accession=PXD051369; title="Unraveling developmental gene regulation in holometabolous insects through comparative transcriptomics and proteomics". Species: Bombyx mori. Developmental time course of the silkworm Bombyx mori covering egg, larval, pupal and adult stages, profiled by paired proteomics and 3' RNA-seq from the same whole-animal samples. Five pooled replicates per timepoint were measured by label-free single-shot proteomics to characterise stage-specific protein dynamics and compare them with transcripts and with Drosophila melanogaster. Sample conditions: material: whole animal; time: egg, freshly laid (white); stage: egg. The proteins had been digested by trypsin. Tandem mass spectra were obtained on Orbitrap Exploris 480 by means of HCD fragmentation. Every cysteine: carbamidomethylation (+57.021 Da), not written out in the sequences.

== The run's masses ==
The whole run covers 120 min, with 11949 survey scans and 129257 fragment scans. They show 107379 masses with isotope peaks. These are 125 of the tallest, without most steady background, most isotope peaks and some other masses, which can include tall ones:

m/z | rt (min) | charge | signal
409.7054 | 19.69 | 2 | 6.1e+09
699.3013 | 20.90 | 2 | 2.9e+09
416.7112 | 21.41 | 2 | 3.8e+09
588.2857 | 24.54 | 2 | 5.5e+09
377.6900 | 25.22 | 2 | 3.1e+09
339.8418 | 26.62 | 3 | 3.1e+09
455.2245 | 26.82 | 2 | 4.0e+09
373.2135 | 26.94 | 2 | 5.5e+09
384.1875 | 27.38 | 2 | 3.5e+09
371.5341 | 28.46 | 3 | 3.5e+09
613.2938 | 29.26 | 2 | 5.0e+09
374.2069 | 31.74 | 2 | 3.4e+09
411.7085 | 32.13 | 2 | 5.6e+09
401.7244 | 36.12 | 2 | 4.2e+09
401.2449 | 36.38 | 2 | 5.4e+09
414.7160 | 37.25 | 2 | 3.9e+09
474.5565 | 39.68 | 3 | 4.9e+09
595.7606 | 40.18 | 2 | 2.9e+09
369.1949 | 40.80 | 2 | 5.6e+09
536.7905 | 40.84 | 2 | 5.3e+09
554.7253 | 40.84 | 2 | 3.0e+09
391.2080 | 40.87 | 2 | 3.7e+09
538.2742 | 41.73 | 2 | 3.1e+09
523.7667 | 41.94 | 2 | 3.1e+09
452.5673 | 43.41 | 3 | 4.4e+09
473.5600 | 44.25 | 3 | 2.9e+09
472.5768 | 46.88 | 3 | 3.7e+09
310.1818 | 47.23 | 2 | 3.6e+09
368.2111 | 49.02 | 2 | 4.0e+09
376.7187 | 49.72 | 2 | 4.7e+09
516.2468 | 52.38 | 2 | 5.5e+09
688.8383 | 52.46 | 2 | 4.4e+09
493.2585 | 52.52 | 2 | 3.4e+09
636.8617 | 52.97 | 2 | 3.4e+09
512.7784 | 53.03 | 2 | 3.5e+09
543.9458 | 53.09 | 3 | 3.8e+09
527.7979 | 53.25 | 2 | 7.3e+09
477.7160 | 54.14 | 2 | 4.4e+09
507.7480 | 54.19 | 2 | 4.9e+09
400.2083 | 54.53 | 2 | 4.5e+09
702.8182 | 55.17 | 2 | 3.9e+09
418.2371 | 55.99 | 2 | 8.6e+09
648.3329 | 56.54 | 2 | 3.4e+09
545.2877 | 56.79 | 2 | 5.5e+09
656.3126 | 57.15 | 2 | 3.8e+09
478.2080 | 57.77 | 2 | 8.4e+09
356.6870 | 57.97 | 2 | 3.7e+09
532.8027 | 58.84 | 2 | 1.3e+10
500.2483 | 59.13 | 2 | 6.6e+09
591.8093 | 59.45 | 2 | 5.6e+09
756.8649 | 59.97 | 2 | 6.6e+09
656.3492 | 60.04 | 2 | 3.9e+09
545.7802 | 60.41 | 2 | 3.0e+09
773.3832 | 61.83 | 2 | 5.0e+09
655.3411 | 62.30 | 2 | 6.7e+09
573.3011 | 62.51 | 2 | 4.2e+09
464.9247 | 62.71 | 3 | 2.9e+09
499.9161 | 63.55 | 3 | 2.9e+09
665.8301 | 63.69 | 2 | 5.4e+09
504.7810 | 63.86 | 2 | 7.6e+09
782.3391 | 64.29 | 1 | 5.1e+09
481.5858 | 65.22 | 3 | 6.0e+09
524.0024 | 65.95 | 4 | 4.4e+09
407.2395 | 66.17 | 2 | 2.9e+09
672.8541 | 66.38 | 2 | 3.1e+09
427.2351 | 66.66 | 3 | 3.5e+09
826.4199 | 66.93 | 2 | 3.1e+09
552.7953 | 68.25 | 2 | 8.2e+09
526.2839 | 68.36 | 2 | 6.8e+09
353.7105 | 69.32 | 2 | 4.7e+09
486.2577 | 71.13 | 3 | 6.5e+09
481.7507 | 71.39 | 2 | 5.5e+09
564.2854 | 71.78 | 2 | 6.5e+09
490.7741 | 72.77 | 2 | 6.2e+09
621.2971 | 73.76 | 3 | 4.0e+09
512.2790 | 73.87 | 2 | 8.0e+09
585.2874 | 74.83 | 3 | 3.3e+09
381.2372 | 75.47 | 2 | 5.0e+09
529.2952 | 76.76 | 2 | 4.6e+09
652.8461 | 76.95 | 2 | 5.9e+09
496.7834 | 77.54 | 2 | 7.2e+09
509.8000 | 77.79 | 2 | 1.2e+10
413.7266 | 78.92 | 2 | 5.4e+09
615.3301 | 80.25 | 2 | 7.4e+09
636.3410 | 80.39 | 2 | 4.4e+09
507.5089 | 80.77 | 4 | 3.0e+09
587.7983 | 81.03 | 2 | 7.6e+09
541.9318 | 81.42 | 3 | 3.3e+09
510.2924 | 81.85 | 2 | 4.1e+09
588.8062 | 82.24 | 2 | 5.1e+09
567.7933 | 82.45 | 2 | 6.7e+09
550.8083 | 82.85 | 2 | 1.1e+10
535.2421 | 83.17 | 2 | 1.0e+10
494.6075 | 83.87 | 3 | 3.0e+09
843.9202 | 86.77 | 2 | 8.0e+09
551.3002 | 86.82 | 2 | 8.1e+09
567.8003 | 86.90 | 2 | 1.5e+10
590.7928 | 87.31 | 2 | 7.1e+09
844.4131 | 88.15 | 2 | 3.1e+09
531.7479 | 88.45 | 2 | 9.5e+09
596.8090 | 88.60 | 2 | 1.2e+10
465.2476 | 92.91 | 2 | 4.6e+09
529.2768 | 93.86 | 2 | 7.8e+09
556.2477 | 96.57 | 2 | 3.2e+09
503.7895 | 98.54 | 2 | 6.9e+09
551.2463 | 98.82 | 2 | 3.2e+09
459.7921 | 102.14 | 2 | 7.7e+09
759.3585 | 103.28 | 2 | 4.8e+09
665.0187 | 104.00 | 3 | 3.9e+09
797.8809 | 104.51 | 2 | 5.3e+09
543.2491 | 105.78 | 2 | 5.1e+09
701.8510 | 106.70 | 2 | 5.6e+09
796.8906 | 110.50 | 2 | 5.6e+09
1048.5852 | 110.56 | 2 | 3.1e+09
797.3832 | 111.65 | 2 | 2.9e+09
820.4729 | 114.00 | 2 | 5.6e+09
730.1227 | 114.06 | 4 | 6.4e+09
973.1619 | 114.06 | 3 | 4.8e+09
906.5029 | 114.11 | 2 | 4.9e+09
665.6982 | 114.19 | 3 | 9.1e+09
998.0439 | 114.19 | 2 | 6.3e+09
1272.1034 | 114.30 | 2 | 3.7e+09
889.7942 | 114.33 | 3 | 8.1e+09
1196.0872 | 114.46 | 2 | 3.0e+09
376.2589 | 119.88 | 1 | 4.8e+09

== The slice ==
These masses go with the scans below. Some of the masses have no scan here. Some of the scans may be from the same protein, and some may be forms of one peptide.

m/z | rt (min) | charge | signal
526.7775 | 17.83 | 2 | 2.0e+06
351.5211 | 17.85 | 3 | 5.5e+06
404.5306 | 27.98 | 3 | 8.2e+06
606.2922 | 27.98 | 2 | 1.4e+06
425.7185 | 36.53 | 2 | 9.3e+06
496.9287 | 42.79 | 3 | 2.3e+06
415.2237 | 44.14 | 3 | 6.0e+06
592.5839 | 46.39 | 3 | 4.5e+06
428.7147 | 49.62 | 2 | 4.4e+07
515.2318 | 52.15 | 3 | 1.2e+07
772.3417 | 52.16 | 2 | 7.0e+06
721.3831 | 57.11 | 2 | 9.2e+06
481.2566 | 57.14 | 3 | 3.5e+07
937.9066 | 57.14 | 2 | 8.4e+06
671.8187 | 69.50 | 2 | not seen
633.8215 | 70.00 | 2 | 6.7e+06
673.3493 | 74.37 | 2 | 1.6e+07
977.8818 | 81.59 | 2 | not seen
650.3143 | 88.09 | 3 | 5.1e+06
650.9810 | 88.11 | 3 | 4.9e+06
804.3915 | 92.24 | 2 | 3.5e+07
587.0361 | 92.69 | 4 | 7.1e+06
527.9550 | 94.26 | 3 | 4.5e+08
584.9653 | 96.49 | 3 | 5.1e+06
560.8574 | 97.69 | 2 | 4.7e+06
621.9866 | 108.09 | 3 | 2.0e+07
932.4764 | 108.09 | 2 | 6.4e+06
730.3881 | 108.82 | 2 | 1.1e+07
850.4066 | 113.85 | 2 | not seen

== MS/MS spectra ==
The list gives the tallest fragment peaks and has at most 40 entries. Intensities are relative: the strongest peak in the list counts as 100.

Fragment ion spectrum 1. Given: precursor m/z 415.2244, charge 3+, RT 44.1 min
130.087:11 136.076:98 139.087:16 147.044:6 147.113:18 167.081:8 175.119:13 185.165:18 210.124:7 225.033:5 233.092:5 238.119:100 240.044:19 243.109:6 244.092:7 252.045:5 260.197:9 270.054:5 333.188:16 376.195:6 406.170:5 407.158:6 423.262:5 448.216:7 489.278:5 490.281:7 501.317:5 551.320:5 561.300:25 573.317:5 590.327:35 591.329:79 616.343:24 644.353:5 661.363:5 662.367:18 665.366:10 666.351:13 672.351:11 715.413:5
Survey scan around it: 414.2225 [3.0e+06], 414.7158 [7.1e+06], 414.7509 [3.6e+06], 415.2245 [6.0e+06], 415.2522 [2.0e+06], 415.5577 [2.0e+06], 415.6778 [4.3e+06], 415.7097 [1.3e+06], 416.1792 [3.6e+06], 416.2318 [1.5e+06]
Best hit: (-17.03)-QGLSHNNHLLK (low)
From: Peptidase M14 domain-containing protein (101740426, A0A8R2R947), if the peptide is right
Assignments:
| m/z | ion |
|---|---|
| 147.113 | y1 |
| 260.197 | y2 |
| 130.087 | y1-NH3 |

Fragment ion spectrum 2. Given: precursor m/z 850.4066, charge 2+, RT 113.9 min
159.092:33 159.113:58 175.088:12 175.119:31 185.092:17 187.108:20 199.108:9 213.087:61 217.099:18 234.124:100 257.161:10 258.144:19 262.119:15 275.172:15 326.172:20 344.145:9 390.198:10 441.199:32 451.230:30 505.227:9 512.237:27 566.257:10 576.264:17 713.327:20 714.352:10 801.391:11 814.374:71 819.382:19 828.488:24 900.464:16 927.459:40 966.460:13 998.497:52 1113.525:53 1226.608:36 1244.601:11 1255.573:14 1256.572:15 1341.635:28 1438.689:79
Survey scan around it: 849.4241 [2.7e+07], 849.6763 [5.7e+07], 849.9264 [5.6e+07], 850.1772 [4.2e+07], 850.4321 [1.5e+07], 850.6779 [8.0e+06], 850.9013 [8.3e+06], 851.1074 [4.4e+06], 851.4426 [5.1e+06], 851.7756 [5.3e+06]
Best hit: NFPDLDAITFDFER (high)
From: Peptidase M14 domain-containing protein (101740426, A0A8R2R947)
Assignments:
| m/z | ion |
|---|---|
| 175.119 | y1 |
| 451.230 | y3 |
| 566.257 | y4 |
| 713.327 | y5 |
| 814.374 | y6 |
| 927.459 | y7 |
| 998.497 | y8 |
| 1113.525 | y9 |
| 1226.608 | y10 |
| 1341.635 | y11 |
| 1438.689 | y12 |
| 262.119 | b2 |
| 234.124 | a2 |
| 185.092 | PD-CO internal |
| 213.087 | PD internal |
| 326.172 | PDL internal |
| 344.145 | DLD internal |
| 441.199 | PDLD internal |
| 512.237 | PDLDA internal |

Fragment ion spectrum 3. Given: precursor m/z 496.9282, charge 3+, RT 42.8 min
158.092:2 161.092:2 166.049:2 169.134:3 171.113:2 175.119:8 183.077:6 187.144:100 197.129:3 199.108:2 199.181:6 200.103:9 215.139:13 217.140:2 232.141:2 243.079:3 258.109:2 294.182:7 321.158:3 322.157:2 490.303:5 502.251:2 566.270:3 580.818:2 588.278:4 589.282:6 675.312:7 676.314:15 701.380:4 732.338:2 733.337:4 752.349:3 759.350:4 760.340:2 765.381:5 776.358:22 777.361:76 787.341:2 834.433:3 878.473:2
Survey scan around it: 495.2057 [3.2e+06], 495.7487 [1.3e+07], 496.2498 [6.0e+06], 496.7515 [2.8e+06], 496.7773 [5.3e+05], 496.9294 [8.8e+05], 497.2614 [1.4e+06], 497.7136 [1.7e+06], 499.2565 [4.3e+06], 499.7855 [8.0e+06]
Best hit: AQEPTKNETPVFK (fairly high)
From: Immulectin (692630, Q7Z1E5)
Assignments:
| m/z | ion |
|---|---|
| 294.182 | y2 |
| 197.129 | y3++ |
| 490.303 | y4 |
| 834.433 | y7 |
| 580.818 | y10++ |
| 200.103 | b2 |
| 183.077 | b2-NH3 |

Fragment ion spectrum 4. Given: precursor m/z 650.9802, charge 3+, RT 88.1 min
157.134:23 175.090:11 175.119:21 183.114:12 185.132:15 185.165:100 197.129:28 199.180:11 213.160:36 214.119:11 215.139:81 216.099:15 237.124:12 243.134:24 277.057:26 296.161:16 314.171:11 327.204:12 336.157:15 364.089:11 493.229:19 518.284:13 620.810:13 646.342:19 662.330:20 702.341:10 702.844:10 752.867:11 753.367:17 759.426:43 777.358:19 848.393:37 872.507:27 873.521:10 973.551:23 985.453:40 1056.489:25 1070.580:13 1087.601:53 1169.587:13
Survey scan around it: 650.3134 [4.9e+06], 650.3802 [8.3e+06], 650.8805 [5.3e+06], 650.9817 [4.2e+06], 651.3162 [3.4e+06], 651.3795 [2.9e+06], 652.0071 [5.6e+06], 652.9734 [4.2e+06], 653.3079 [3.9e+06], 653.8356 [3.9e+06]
Best hit: ELAMTYALAHADMASPTR via the M+2 peak (high)
From: Peptidase M14 domain-containing protein (101740426, A0A8R2R947)
Assignments:
| m/z | ion |
|---|---|
| 175.119 | y1 |
| 662.330 | y6 |
| 777.358 | y7 |
| 848.393 | y8 |
| 985.453 | y9 |
| 493.229 | y9++ |
| 1056.489 | y10 |
| 620.810 | y12++ |
| 702.341 | y13++ |
| 752.867 | y14++ |
| 243.134 | b2 |
| 314.171 | b3 |
| 296.161 | b3-H2O |
| 215.139 | a2 |
| 336.157 | TYA internal |
| 702.844 | y13++ iso1 |
| 753.367 | y14++ iso1 |

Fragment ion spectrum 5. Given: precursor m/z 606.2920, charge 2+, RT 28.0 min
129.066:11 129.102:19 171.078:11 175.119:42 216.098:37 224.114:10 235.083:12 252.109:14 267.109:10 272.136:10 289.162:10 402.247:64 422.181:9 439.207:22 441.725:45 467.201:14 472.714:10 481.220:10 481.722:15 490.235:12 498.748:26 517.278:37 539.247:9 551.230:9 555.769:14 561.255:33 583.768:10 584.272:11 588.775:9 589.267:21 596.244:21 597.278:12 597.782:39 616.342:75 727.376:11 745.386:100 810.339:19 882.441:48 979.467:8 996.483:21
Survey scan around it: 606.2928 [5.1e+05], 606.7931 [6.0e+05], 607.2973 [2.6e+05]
Best hit: TNNHEVDLNR (high)
From: Peptidase M14 domain-containing protein (101740426, A0A8R2R947)
Assignments:
| m/z | ion |
|---|---|
| 175.119 | y1 |
| 289.162 | y2 |
| 402.247 | y3 |
| 517.278 | y4 |
| 616.342 | y5 |
| 745.386 | y6 |
| 882.441 | y7 |
| 441.725 | y7++ |
| 996.483 | y8 |
| 498.748 | y8++ |
| 555.769 | y9++ |
| 216.098 | b2 |
| 467.201 | b4 |
| 596.244 | b5 |
| 810.339 | b7 |
| 272.136 | y2-NH3 |
| 727.376 | y6-H2O |
| 979.467 | y8-NH3 |
| 490.235 | y8-NH3++ |
| 439.207 | a4 |
| 597.782 | precursor-NH3++ |
| 224.114 | NH-CO internal |
| 252.109 | NH internal |
| 267.109 | HE internal |

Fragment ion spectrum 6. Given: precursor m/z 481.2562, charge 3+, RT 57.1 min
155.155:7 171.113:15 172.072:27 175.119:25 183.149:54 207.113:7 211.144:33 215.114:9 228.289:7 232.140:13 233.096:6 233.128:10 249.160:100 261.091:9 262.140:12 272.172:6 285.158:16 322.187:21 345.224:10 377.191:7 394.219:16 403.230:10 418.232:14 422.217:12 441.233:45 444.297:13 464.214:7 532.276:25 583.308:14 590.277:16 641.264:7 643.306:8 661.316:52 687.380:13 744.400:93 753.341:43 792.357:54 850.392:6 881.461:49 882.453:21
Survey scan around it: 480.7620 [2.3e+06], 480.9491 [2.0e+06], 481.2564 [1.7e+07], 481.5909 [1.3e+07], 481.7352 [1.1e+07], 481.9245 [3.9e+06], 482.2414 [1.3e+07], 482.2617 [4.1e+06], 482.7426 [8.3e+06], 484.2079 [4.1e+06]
Best hit: YIGNIHGNEVLGR (high)
From: Peptidase M14 domain-containing protein (101740426, A0A8R2R947)
Assignments:
| m/z | ion |
|---|---|
| 175.119 | y1 |
| 232.140 | y2 |
| 345.224 | y3 |
| 444.297 | y4 |
| 687.380 | y6 |
| 744.400 | y7 |
| 881.461 | y8 |
| 441.233 | y8++ |
| 583.308 | y11++ |
| 215.114 | y2-NH3 |
| 249.160 | a2 |
| 171.113 | IG internal |
| 172.072 | GN internal |
| 285.158 | IGN internal |
| 422.217 | GNIH internal |

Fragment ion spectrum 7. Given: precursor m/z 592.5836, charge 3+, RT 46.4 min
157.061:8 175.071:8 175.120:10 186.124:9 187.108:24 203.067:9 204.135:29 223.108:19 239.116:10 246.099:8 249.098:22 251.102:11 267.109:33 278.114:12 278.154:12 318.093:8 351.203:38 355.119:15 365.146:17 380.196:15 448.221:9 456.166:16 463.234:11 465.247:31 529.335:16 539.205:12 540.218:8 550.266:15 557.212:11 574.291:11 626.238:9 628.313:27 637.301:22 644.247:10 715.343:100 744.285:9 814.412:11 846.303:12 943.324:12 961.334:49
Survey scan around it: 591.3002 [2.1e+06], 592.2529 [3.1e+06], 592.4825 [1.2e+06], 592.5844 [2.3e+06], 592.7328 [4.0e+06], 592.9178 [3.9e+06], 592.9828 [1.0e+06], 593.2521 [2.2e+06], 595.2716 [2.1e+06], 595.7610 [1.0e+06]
Best hit: GCHTTSSDDVSYNFGK via the M+1 peak (high)
From: Peptidase M14 domain-containing protein (101740426, A0A8R2R947)
Assignments:
| m/z | ion |
|---|---|
| 204.135 | y2 |
| 351.203 | y3 |
| 465.247 | y4 |
| 628.313 | y5 |
| 715.343 | y6 |
| 814.412 | y7 |
| 355.119 | b3 |
| 456.166 | b4 |
| 557.212 | b5 |
| 644.247 | b6 |
| 846.303 | b8 |
| 961.334 | b9 |
| 186.124 | y2-H2O |
| 187.108 | y2-NH3 |
| 448.221 | y4-NH3 |
| 539.205 | b5-H2O |
| 626.238 | b6-H2O |
| 943.324 | b9-H2O |
| 157.061 | SS-H2O internal |
| 175.071 | SS internal |
| 203.067 | SD internal |
| 223.108 | SY-CO internal |
| 239.116 | HT internal |
| 251.102 | SY internal |
| 278.114 | YN internal |
| 318.093 | SDD internal |
| 365.146 | SYN internal |

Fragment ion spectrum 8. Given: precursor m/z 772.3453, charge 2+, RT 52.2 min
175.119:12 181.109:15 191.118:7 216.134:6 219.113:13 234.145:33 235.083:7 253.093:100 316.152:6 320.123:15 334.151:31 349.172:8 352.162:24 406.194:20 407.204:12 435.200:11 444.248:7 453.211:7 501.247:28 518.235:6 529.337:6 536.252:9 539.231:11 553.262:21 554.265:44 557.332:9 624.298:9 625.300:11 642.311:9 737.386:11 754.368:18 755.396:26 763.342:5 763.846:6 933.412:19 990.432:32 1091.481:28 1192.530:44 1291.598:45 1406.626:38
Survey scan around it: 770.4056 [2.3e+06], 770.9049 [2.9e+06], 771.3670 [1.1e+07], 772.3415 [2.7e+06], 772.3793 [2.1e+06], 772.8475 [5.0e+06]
Best hit: HDVTTGPYGDYYR (high)
From: Peptidase M14 domain-containing protein (101740426, A0A8R2R947)
Assignments:
| m/z | ion |
|---|---|
| 175.119 | y1 |
| 501.247 | y3 |
| 933.412 | y7 |
| 990.432 | y8 |
| 1091.481 | y9 |
| 1192.530 | y10 |
| 1291.598 | y11 |
| 1406.626 | y12 |
| 253.093 | b2 |
| 352.162 | b3 |
| 453.211 | b4 |
| 235.083 | b2-H2O |
| 334.151 | b3-H2O |
| 435.200 | b4-H2O |
| 536.252 | b5-H2O |
| 763.342 | precursor-H2O++ |
| 316.152 | DVT internal |
| 763.846 | precursor-H2O++ iso1 |

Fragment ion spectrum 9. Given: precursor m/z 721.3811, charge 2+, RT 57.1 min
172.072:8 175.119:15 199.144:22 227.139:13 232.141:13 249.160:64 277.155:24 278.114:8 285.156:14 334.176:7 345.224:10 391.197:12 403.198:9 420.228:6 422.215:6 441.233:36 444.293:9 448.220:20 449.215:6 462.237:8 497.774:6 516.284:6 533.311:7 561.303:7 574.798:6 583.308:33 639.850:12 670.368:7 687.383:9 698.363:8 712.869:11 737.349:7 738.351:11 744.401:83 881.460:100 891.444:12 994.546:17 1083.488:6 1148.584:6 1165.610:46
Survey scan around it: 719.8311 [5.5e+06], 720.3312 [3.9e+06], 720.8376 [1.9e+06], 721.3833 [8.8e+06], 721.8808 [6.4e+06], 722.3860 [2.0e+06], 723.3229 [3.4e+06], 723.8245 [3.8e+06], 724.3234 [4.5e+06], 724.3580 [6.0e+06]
The same neutral mass as scan 6, in a different charge state and at about the same time. Shared peaks include scan 6's y2, y3, y4, y6, y7, y8, y8++ and y11++.
Best hit: YIGNIHGNEVLGR (high)
From: Peptidase M14 domain-containing protein (101740426, A0A8R2R947)
Assignments:
| m/z | ion |
|---|---|
| 175.119 | y1 |
| 232.141 | y2 |
| 345.224 | y3 |
| 444.293 | y4 |
| 687.383 | y6 |
| 744.401 | y7 |
| 881.460 | y8 |
| 441.233 | y8++ |
| 994.546 | y9 |
| 497.774 | y9++ |
| 1165.610 | y11 |
| 583.308 | y11++ |
| 639.850 | y12++ |
| 277.155 | b2 |
| 334.176 | b3 |
| 448.220 | b4 |
| 561.303 | b5 |
| 698.363 | b6 |
| 1148.584 | y11-NH3 |
| 574.798 | y11-NH3++ |
| 738.351 | b7-NH3 |
| 249.160 | a2 |
| 420.228 | a4 |
| 533.311 | a5 |
| 670.368 | a6 |
| 712.869 | precursor-NH3++ |
| 172.072 | GN internal |
| 285.156 | IGN internal |
| 422.215 | GNIH internal |

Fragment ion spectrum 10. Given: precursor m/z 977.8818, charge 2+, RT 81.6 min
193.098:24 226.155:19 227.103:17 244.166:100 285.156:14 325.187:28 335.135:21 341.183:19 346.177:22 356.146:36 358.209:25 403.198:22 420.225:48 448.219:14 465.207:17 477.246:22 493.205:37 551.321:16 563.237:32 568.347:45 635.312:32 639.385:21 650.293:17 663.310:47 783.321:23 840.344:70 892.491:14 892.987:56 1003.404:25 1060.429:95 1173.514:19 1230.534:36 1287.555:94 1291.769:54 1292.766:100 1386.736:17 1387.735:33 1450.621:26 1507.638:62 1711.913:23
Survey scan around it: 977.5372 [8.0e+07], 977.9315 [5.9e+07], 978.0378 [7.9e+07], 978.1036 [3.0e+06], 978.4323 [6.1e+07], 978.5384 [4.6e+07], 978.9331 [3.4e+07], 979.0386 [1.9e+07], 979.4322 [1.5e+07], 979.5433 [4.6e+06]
Best hit: unknown
Part of the spectrum fits: GYGGLGYGGLGYGGYGGGCGR (2+), giving b4 335.135, b5 448.219, y6 563.237, y8 783.321, y9 840.344, y10 1003.404, y11 1060.429, y12 1173.514, y13 1230.534, y14 1287.555, y15 1450.621, y16 1507.638

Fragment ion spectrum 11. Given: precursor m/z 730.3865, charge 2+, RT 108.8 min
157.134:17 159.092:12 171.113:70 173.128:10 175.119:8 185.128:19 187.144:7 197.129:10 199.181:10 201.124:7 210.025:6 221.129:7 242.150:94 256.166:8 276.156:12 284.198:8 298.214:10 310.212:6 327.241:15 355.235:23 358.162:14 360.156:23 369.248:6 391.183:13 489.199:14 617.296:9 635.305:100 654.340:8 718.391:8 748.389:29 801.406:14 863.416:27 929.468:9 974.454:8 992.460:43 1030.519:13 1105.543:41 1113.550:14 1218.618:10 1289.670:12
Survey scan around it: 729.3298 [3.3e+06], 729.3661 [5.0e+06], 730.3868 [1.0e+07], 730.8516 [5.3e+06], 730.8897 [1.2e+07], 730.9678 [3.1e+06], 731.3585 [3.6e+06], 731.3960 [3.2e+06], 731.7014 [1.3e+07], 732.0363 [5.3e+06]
Best hit: AVALLEDLPFDEK (high)
From: Salivary secreted ribonuclease (732881, Q1HQB1)
Assignments:
| m/z | ion |
|---|---|
| 276.156 | y2 |
| 391.183 | y3 |
| 635.305 | y5 |
| 748.389 | y6 |
| 863.416 | y7 |
| 992.460 | y8 |
| 1105.543 | y9 |
| 1218.618 | y10 |
| 1289.670 | y11 |
| 171.113 | b2 |
| 242.150 | b3 |
| 355.235 | b4 |
| 617.296 | y5-H2O |
| 974.454 | y8-H2O |
| 327.241 | a4 |
| 157.134 | AL-CO internal |
| 185.128 | AL internal |
| 284.198 | VAL internal |
| 298.214 | ALL internal |
| 358.162 | LED internal |
| 360.156 | PFD internal |
| 489.199 | PFDE internal |

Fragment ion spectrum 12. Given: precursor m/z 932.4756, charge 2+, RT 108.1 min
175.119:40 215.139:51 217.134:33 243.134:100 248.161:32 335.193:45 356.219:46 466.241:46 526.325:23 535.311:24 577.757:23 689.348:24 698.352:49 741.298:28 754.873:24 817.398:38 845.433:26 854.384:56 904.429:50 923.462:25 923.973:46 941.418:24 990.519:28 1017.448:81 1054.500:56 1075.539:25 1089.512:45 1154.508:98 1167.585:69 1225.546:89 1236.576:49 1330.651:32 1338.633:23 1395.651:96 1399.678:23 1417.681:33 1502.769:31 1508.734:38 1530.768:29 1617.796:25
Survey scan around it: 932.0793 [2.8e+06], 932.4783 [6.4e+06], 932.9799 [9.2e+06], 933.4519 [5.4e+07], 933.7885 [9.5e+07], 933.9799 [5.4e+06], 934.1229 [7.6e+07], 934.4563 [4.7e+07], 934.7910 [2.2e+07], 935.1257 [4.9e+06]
Best hit: ELLLGLAHYLCDQYR (high)
From: Peptidase M14 domain-containing protein (101740426, A0A8R2R947)
Assignments:
| m/z | ion |
|---|---|
| 175.119 | y1 |
| 466.241 | y3 |
| 741.298 | y5 |
| 854.384 | y6 |
| 1017.448 | y7 |
| 1154.508 | y8 |
| 577.757 | y8++ |
| 1225.546 | y9 |
| 1338.633 | y10 |
| 1395.651 | y11 |
| 1508.734 | y12 |
| 754.873 | y12++ |
| 243.134 | b2 |
| 356.219 | b3 |
| 526.325 | b5 |
| 215.139 | a2 |
Likely co-fragmented peptide: SGPFGQIFRPDNFVFGQSGAGNNWAK (3+), giving y8 817.398, y9 904.429, b9 990.519, y11 1089.512, y12 1236.576

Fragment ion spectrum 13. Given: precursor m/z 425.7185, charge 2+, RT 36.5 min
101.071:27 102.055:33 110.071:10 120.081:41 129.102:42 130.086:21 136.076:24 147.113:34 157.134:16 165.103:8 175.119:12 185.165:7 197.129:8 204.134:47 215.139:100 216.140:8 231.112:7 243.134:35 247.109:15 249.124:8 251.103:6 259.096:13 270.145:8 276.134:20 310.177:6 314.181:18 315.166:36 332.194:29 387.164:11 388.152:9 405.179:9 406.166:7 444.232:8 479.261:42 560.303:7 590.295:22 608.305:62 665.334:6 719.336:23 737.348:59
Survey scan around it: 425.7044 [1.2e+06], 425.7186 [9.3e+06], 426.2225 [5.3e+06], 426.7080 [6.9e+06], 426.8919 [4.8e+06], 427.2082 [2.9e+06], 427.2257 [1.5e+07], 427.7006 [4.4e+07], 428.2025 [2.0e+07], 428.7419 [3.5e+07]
Best hit: LEEFQGK (high)
From: Peptidase M14 domain-containing protein (101740426, A0A8R2R947)
Assignments:
| m/z | ion |
|---|---|
| 147.113 | y1 |
| 204.134 | y2 |
| 332.194 | y3 |
| 479.261 | y4 |
| 608.305 | y5 |
| 737.348 | y6 |
| 243.134 | b2 |
| 129.102 | y1-H2O |
| 130.086 | y1-NH3 |
| 314.181 | y3-H2O |
| 315.166 | y3-NH3 |
| 590.295 | y5-H2O |
| 719.336 | y6-H2O |
| 215.139 | a2 |
| 276.134 | FQ internal |
| 387.164 | EFQ-H2O internal |
| 405.179 | EFQ internal |
| 101.071 | imm Q |
| 102.055 | imm E |
| 120.081 | imm F |

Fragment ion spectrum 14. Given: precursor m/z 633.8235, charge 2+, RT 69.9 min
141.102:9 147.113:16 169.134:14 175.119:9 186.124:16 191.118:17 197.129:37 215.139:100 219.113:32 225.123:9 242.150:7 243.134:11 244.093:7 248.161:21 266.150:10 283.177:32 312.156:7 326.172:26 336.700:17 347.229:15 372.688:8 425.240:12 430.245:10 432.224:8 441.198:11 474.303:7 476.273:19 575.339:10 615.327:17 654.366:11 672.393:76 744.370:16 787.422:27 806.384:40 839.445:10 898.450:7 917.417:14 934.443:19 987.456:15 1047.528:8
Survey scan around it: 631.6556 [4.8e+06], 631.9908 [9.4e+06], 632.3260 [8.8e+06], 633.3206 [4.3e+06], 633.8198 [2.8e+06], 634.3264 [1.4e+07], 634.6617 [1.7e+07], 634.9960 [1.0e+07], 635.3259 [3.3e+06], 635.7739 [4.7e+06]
Best hit: FALQGCDVVTR via the M+1 peak (high)
From: Immulectin (692630, Q7Z1E5)
Assignments:
| m/z | ion |
|---|---|
| 175.119 | y1 |
| 474.303 | y4 |
| 806.384 | y7 |
| 934.443 | y8 |
| 1047.528 | y9 |
| 219.113 | b2 |
| 917.417 | y8-NH3 |
| 191.118 | a2 |

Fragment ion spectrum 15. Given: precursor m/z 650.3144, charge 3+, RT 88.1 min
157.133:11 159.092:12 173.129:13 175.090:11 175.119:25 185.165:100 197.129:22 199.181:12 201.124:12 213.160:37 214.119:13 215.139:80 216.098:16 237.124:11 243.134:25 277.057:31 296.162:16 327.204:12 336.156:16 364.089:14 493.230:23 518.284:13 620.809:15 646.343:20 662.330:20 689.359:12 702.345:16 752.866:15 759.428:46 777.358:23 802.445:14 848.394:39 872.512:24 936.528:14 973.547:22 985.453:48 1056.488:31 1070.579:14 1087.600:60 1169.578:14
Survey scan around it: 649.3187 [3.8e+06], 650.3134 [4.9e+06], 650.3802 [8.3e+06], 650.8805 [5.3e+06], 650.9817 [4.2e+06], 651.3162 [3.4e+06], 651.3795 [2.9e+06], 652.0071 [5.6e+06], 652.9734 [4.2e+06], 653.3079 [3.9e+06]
Best hit: ELAMTYALAHADMASPTR (high)
From: Peptidase M14 domain-containing protein (101740426, A0A8R2R947)
Assignments:
| m/z | ion |
|---|---|
| 175.119 | y1 |
| 662.330 | y6 |
| 777.358 | y7 |
| 848.394 | y8 |
| 985.453 | y9 |
| 493.230 | y9++ |
| 1056.488 | y10 |
| 1169.578 | y11 |
| 620.809 | y12++ |
| 702.345 | y13++ |
| 752.866 | y14++ |
| 243.134 | b2 |
| 296.162 | b3-H2O |
| 215.139 | a2 |
| 336.156 | TYA internal |

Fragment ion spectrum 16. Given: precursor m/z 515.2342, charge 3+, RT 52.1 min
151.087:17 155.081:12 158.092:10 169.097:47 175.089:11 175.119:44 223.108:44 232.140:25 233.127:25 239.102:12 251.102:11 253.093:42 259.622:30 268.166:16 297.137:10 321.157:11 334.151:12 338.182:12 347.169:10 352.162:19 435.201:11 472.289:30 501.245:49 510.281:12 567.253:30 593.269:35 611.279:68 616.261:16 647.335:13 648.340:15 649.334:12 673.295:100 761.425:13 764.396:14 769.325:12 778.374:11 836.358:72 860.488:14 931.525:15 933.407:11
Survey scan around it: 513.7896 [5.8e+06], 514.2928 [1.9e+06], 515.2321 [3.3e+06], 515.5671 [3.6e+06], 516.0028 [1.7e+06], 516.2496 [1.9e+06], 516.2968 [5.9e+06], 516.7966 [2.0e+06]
Same neutral mass as scan 8, at another charge and at about the same time. The peaks in common include that scan's b2, b3, y1, y3 and y7.
Best hit: HDVTTGPYGDYYR (high)
From: Peptidase M14 domain-containing protein (101740426, A0A8R2R947)
Assignments:
| m/z | ion |
|---|---|
| 175.119 | y1 |
| 338.182 | y2 |
| 501.245 | y3 |
| 673.295 | y5 |
| 836.358 | y6 |
| 933.407 | y7 |
| 253.093 | b2 |
| 352.162 | b3 |
| 611.279 | b6 |
| 158.092 | y1-NH3 |
| 321.157 | y2-NH3 |
| 334.151 | b3-H2O |
| 435.201 | b4-H2O |
| 593.269 | b6-H2O |
| 297.137 | b6-H2O++ |
| 155.081 | GP internal |

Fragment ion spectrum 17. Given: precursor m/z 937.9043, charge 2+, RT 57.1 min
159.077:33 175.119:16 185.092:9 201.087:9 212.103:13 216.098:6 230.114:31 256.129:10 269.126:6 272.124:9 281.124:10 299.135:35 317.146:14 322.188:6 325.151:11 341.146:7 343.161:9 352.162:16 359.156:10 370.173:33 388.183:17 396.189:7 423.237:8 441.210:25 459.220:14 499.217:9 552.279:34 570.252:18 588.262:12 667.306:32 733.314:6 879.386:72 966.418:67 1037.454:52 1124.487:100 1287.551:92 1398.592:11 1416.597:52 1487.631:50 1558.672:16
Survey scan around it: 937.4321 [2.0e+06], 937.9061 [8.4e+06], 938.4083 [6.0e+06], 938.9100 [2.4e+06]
Best hit: TGASAAEYSASPDDET(+27.99)FK (fairly high)
From: Peptidase M14 domain-containing protein (101740426, A0A8R2R947)
Assignments:
| m/z | ion |
|---|---|
| 552.279 | y4 |
| 667.306 | y5 |
| 879.386 | y7 |
| 966.418 | y8 |
| 1037.454 | y9 |
| 1124.487 | y10 |
| 1287.551 | y11 |
| 1416.597 | y12 |
| 1487.631 | y13 |
| 1558.672 | y14 |
| 159.077 | b2 |
| 230.114 | b3 |
| 317.146 | b4 |
| 388.183 | b5 |
| 459.220 | b6 |
| 588.262 | b7 |
| 1398.592 | y12-H2O |
| 212.103 | b3-H2O |
| 299.135 | b4-H2O |
| 370.173 | b5-H2O |
| 441.210 | b6-H2O |
| 570.252 | b7-H2O |
| 733.314 | b8-H2O |
| 185.092 | SP internal |
| 201.087 | AE internal |
| 216.098 | GAS internal |
| 272.124 | AAE internal |

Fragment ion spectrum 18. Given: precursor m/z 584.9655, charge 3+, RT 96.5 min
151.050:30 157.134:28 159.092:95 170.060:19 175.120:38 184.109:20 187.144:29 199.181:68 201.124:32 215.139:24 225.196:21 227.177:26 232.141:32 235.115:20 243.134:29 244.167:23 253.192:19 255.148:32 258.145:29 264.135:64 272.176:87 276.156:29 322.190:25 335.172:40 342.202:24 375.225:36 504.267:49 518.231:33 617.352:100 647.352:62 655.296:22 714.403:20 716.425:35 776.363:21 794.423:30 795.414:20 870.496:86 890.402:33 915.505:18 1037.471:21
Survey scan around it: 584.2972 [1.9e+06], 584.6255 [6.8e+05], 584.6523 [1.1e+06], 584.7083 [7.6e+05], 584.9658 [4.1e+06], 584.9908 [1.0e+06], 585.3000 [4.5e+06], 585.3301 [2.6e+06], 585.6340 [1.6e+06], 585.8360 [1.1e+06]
Best hit: NPPHSIEDFVIEVEK (fairly high)
From: Salivary secreted ribonuclease (732881, Q1HQB1)
Assignments:
| m/z | ion |
|---|---|
| 276.156 | y2 |
| 375.225 | y3 |
| 504.267 | y4 |
| 617.352 | y5 |
| 716.425 | y6 |
| 890.402 | b8 |
| 1037.471 | b9 |
| 258.145 | y2-H2O |
| 184.109 | a2 |
| 342.202 | VIE internal |

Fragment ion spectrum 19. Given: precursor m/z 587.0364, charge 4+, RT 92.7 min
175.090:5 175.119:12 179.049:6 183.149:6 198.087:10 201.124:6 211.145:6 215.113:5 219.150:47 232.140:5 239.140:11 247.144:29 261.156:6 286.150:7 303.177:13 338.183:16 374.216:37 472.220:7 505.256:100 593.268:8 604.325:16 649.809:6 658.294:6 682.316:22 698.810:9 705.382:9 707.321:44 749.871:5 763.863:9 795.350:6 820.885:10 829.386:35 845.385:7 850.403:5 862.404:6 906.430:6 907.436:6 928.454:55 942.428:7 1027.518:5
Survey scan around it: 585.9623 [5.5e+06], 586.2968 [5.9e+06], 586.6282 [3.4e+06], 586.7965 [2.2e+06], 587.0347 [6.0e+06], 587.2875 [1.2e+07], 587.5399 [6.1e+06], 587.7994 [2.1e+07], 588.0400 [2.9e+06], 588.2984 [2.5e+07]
Best hit: FLWRAWTLAMCACAVMAQR via the M+3 peak (fairly high)
From: Uncharacterized protein (A0A8R2M8A5)
Assignments:
| m/z | ion |
|---|---|
| 175.119 | y1 |
| 303.177 | y2 |
| 374.216 | y3 |
| 505.256 | y4 |
| 604.325 | y5 |
| 338.183 | y6++ |
| 906.430 | y8 |
| 286.150 | y2-NH3 |
| 907.436 | y8 iso1 |

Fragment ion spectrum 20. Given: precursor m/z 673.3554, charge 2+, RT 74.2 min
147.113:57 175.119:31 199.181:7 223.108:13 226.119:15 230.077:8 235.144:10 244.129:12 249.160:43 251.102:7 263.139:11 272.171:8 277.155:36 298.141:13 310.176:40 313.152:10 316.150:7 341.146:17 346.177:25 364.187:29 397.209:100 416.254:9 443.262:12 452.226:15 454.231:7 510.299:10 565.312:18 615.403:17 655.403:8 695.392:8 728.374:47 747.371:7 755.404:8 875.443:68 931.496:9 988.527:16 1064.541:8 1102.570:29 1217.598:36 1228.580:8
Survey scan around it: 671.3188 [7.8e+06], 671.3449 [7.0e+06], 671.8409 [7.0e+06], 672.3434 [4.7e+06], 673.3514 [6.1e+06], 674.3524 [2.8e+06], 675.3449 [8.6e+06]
Best hit: no peptide assigned

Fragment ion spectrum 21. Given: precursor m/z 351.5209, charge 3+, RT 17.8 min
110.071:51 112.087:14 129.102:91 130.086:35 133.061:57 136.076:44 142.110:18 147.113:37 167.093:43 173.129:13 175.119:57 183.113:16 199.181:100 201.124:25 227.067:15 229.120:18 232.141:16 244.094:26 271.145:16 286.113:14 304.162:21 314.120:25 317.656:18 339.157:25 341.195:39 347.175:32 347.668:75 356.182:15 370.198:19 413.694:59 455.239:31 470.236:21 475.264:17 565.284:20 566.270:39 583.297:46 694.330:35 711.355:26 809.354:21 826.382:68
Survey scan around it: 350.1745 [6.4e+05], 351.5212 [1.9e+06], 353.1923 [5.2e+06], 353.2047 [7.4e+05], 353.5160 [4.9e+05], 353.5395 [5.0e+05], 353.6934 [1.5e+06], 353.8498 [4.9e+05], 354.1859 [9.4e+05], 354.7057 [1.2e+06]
Best hit: LLDMLYER (fairly high)
From: Microtubule-actin cross-linking factor 1 (A0A8R2R6I4)
Assignments:
| m/z | ion |
|---|---|
| 175.119 | y1 |
| 304.162 | y2 |
| 711.355 | y5 |
| 356.182 | y5++ |
| 826.382 | y6 |
| 413.694 | y6++ |
| 470.236 | y7++ |
| 694.330 | y5-NH3 |
| 347.175 | y5-H2O++ |
| 347.668 | y5-NH3++ |
| 809.354 | y6-NH3 |
| 455.239 | b4-H2O |
| 199.181 | a2 |
| 201.124 | LD-CO internal |
| 229.120 | LD internal |
| 112.087 | imm R-NH3 |
| 136.076 | imm Y |

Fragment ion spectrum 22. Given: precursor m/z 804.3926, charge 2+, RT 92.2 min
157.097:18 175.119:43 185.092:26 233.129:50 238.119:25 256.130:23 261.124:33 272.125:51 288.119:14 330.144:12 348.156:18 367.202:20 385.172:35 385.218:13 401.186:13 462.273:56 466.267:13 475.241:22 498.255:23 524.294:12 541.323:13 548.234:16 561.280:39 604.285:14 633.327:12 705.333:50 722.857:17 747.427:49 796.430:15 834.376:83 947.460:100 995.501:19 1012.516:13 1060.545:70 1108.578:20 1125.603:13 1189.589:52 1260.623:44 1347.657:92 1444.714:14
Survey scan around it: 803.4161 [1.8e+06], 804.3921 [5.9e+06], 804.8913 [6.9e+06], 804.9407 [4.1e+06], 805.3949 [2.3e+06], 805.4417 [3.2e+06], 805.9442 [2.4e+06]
Best hit: YPSAELLETEWNR (high)
From: Peptidase M14 domain-containing protein (101740426, A0A8R2R947)
Assignments:
| m/z | ion |
|---|---|
| 175.119 | y1 |
| 475.241 | y3 |
| 604.285 | y4 |
| 705.333 | y5 |
| 834.376 | y6 |
| 947.460 | y7 |
| 1060.545 | y8 |
| 1189.589 | y9 |
| 1260.623 | y10 |
| 1347.657 | y11 |
| 1444.714 | y12 |
| 722.857 | y12++ |
| 261.124 | b2 |
| 348.156 | b3 |
| 548.234 | b5 |
| 330.144 | b3-H2O |
| 401.186 | b4-H2O |
| 233.129 | a2 |
| 157.097 | PS-CO internal |
| 185.092 | PS internal |
| 238.119 | PSA-H2O internal |
| 256.130 | PSA internal |
| 288.119 | SAE internal |
| 385.172 | PSAE internal |
| 498.255 | PSAEL internal |

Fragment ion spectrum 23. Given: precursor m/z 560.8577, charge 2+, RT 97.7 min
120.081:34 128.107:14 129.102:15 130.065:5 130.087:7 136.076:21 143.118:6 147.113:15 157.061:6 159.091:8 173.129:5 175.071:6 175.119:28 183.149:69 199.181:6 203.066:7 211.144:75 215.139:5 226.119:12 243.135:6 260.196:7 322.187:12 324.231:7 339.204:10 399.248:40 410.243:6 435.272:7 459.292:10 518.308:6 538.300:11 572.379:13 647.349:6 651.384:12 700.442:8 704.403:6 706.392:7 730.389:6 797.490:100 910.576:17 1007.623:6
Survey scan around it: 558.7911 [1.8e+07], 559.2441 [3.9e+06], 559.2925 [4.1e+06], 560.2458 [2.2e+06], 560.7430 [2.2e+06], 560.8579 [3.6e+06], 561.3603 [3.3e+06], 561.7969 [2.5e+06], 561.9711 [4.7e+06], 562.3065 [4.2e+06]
Best hit: LPLPQLAQLK (high)
From: Prefoldin subunit 5 (A0A8R2G9Y0)
Assignments:
| m/z | ion |
|---|---|
| 147.113 | y1 |
| 260.196 | y2 |
| 459.292 | y4 |
| 572.379 | y5 |
| 700.442 | y6 |
| 797.490 | y7 |
| 399.248 | y7++ |
| 910.576 | y8 |
| 1007.623 | y9 |
| 211.144 | b2 |
| 324.231 | b3 |
| 129.102 | y1-H2O |
| 130.087 | y1-NH3 |
| 183.149 | a2 |
| 226.119 | PQ internal |
| 339.204 | LPQ internal |
| 410.243 | PQLA internal |
| 538.300 | PQLAQ internal |
| 651.384 | PQLAQL internal |

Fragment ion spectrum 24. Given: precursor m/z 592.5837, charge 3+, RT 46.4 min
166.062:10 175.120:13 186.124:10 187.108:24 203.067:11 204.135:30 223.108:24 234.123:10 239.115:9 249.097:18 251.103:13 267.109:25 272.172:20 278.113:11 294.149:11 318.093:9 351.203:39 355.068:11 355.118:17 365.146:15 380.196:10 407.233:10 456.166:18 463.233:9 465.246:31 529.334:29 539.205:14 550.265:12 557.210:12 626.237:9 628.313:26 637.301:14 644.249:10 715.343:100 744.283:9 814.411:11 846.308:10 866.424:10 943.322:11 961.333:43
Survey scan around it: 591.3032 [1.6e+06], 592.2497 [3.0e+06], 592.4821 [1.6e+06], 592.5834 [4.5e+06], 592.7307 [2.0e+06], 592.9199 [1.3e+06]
Best hit: GCHTTSSDDVSYNFGK via the M+1 peak (high)
From: Peptidase M14 domain-containing protein (101740426, A0A8R2R947)
Assignments:
| m/z | ion |
|---|---|
| 204.135 | y2 |
| 351.203 | y3 |
| 465.246 | y4 |
| 628.313 | y5 |
| 715.343 | y6 |
| 814.411 | y7 |
| 355.118 | b3 |
| 456.166 | b4 |
| 557.210 | b5 |
| 644.249 | b6 |
| 846.308 | b8 |
| 961.333 | b9 |
| 186.124 | y2-H2O |
| 187.108 | y2-NH3 |
| 539.205 | b5-H2O |
| 626.237 | b6-H2O |
| 943.322 | b9-H2O |
| 203.067 | SD internal |
| 223.108 | SY-CO internal |
| 239.115 | HT internal |
| 251.103 | SY internal |
| 278.113 | YN internal |
| 318.093 | SDD internal |
| 365.146 | SYN internal |

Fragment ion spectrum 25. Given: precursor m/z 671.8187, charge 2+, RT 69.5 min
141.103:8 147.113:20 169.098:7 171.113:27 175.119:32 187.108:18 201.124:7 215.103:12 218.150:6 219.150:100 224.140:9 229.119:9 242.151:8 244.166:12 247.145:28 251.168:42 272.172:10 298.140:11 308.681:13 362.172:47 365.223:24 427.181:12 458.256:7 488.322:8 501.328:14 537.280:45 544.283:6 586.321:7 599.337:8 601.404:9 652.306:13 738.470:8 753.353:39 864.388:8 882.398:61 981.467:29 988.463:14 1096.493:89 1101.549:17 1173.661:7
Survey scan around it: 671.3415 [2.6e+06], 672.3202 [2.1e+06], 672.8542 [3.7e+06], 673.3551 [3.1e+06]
Best hit: FVDVETDGGTFR (high)
From: Protein phosphatase methylesterase 1 (A0A8R2QWZ4)
Assignments:
| m/z | ion |
|---|---|
| 175.119 | y1 |
| 537.280 | y5 |
| 652.306 | y6 |
| 753.353 | y7 |
| 882.398 | y8 |
| 981.467 | y9 |
| 1096.493 | y10 |
| 247.145 | b2 |
| 362.172 | b3 |
| 864.388 | y8-H2O |
| 219.150 | a2 |
| 187.108 | VD-CO internal |
| 201.124 | VE-CO internal |
| 215.103 | VD internal |
| 229.119 | VE internal |

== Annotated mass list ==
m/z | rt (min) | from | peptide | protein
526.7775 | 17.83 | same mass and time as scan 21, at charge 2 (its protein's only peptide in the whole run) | LLDMLYER | Microtubule-actin cross-linking factor 1 (A0A8R2R6I4) (rests on one peptide)
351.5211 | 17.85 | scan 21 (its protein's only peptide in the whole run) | LLDMLYER | Microtubule-actin cross-linking factor 1 (A0A8R2R6I4) (rests on one peptide)
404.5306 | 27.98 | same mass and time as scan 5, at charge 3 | TNNHEVDLNR | Peptidase M14 domain-containing protein (A0A8R2R947)
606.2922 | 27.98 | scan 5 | TNNHEVDLNR | Peptidase M14 domain-containing protein (A0A8R2R947)
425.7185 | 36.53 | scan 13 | LEEFQGK | Peptidase M14 domain-containing protein (A0A8R2R947)
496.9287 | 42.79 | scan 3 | AQEPTKNETPVFK | Immulectin (Q7Z1E5)
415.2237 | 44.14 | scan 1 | (-17.03)-QGLSHNNHLLK (uncertain) | Peptidase M14 domain-containing protein (A0A8R2R947), if the peptide is right
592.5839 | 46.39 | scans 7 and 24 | GCHTTSSDDVSYNFGK via the M+1 peak | Peptidase M14 domain-containing protein (A0A8R2R947)
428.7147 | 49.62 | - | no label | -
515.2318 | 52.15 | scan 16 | HDVTTGPYGDYYR | Peptidase M14 domain-containing protein (A0A8R2R947)
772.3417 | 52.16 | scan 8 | HDVTTGPYGDYYR | Peptidase M14 domain-containing protein (A0A8R2R947)
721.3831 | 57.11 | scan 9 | YIGNIHGNEVLGR | Peptidase M14 domain-containing protein (A0A8R2R947)
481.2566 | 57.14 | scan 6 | YIGNIHGNEVLGR | Peptidase M14 domain-containing protein (A0A8R2R947)
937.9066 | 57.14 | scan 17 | TGASAAEYSASPDDET(+27.99)FK | Peptidase M14 domain-containing protein (A0A8R2R947)
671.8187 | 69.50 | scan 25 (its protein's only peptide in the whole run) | FVDVETDGGTFR | Protein phosphatase methylesterase 1 (A0A8R2QWZ4) (rests on one peptide)
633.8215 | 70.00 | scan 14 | FALQGCDVVTR via the M+1 peak | Immulectin (Q7Z1E5)
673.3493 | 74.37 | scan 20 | no label | -
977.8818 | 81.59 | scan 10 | no label | -
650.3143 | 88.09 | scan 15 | ELAMTYALAHADMASPTR | Peptidase M14 domain-containing protein (A0A8R2R947)
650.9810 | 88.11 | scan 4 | ELAMTYALAHADMASPTR via the M+2 peak | Peptidase M14 domain-containing protein (A0A8R2R947)
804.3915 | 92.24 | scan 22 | YPSAELLETEWNR | Peptidase M14 domain-containing protein (A0A8R2R947)
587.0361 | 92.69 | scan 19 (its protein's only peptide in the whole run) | FLWRAWTLAMCACAVMAQR via the M+3 peak | Uncharacterized protein (A0A8R2M8A5) (rests on one peptide)
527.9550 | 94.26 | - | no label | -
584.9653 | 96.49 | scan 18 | NPPHSIEDFVIEVEK | Salivary secreted ribonuclease (Q1HQB1)
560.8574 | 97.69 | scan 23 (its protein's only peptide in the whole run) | LPLPQLAQLK | Prefoldin subunit 5 (A0A8R2G9Y0) (rests on one peptide)
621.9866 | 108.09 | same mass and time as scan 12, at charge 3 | ELLLGLAHYLCDQYR | Peptidase M14 domain-containing protein (A0A8R2R947)
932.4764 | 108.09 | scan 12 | ELLLGLAHYLCDQYR | Peptidase M14 domain-containing protein (A0A8R2R947)
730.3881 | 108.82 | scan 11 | AVALLEDLPFDEK | Salivary secreted ribonuclease (Q1HQB1)
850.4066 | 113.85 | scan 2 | NFPDLDAITFDFER | Peptidase M14 domain-containing protein (A0A8R2R947)

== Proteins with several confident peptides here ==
- Scans 2, 4, 5, 6, 7, 8, 9, 12, 13, 15, 16, 17, 22 and 24: 10 peptides of Peptidase M14 domain-containing protein (101740426, A0A8R2R947). These scans cover residues 80-107, 149-172, 230-265, 267-282, 321-333, 380-392 and 431-437 of its 483 residues. Scan 1 may belong here too.
- Scans 3 and 14: 2 peptides of Immulectin (692630, Q7Z1E5). These scans cover residues 120-130 and 237-249 of its 307 residues.
- Scans 11 and 18: 2 peptides of Salivary secreted ribonuclease (732881, Q1HQB1). These scans cover residues 36-63 of its 100 residues.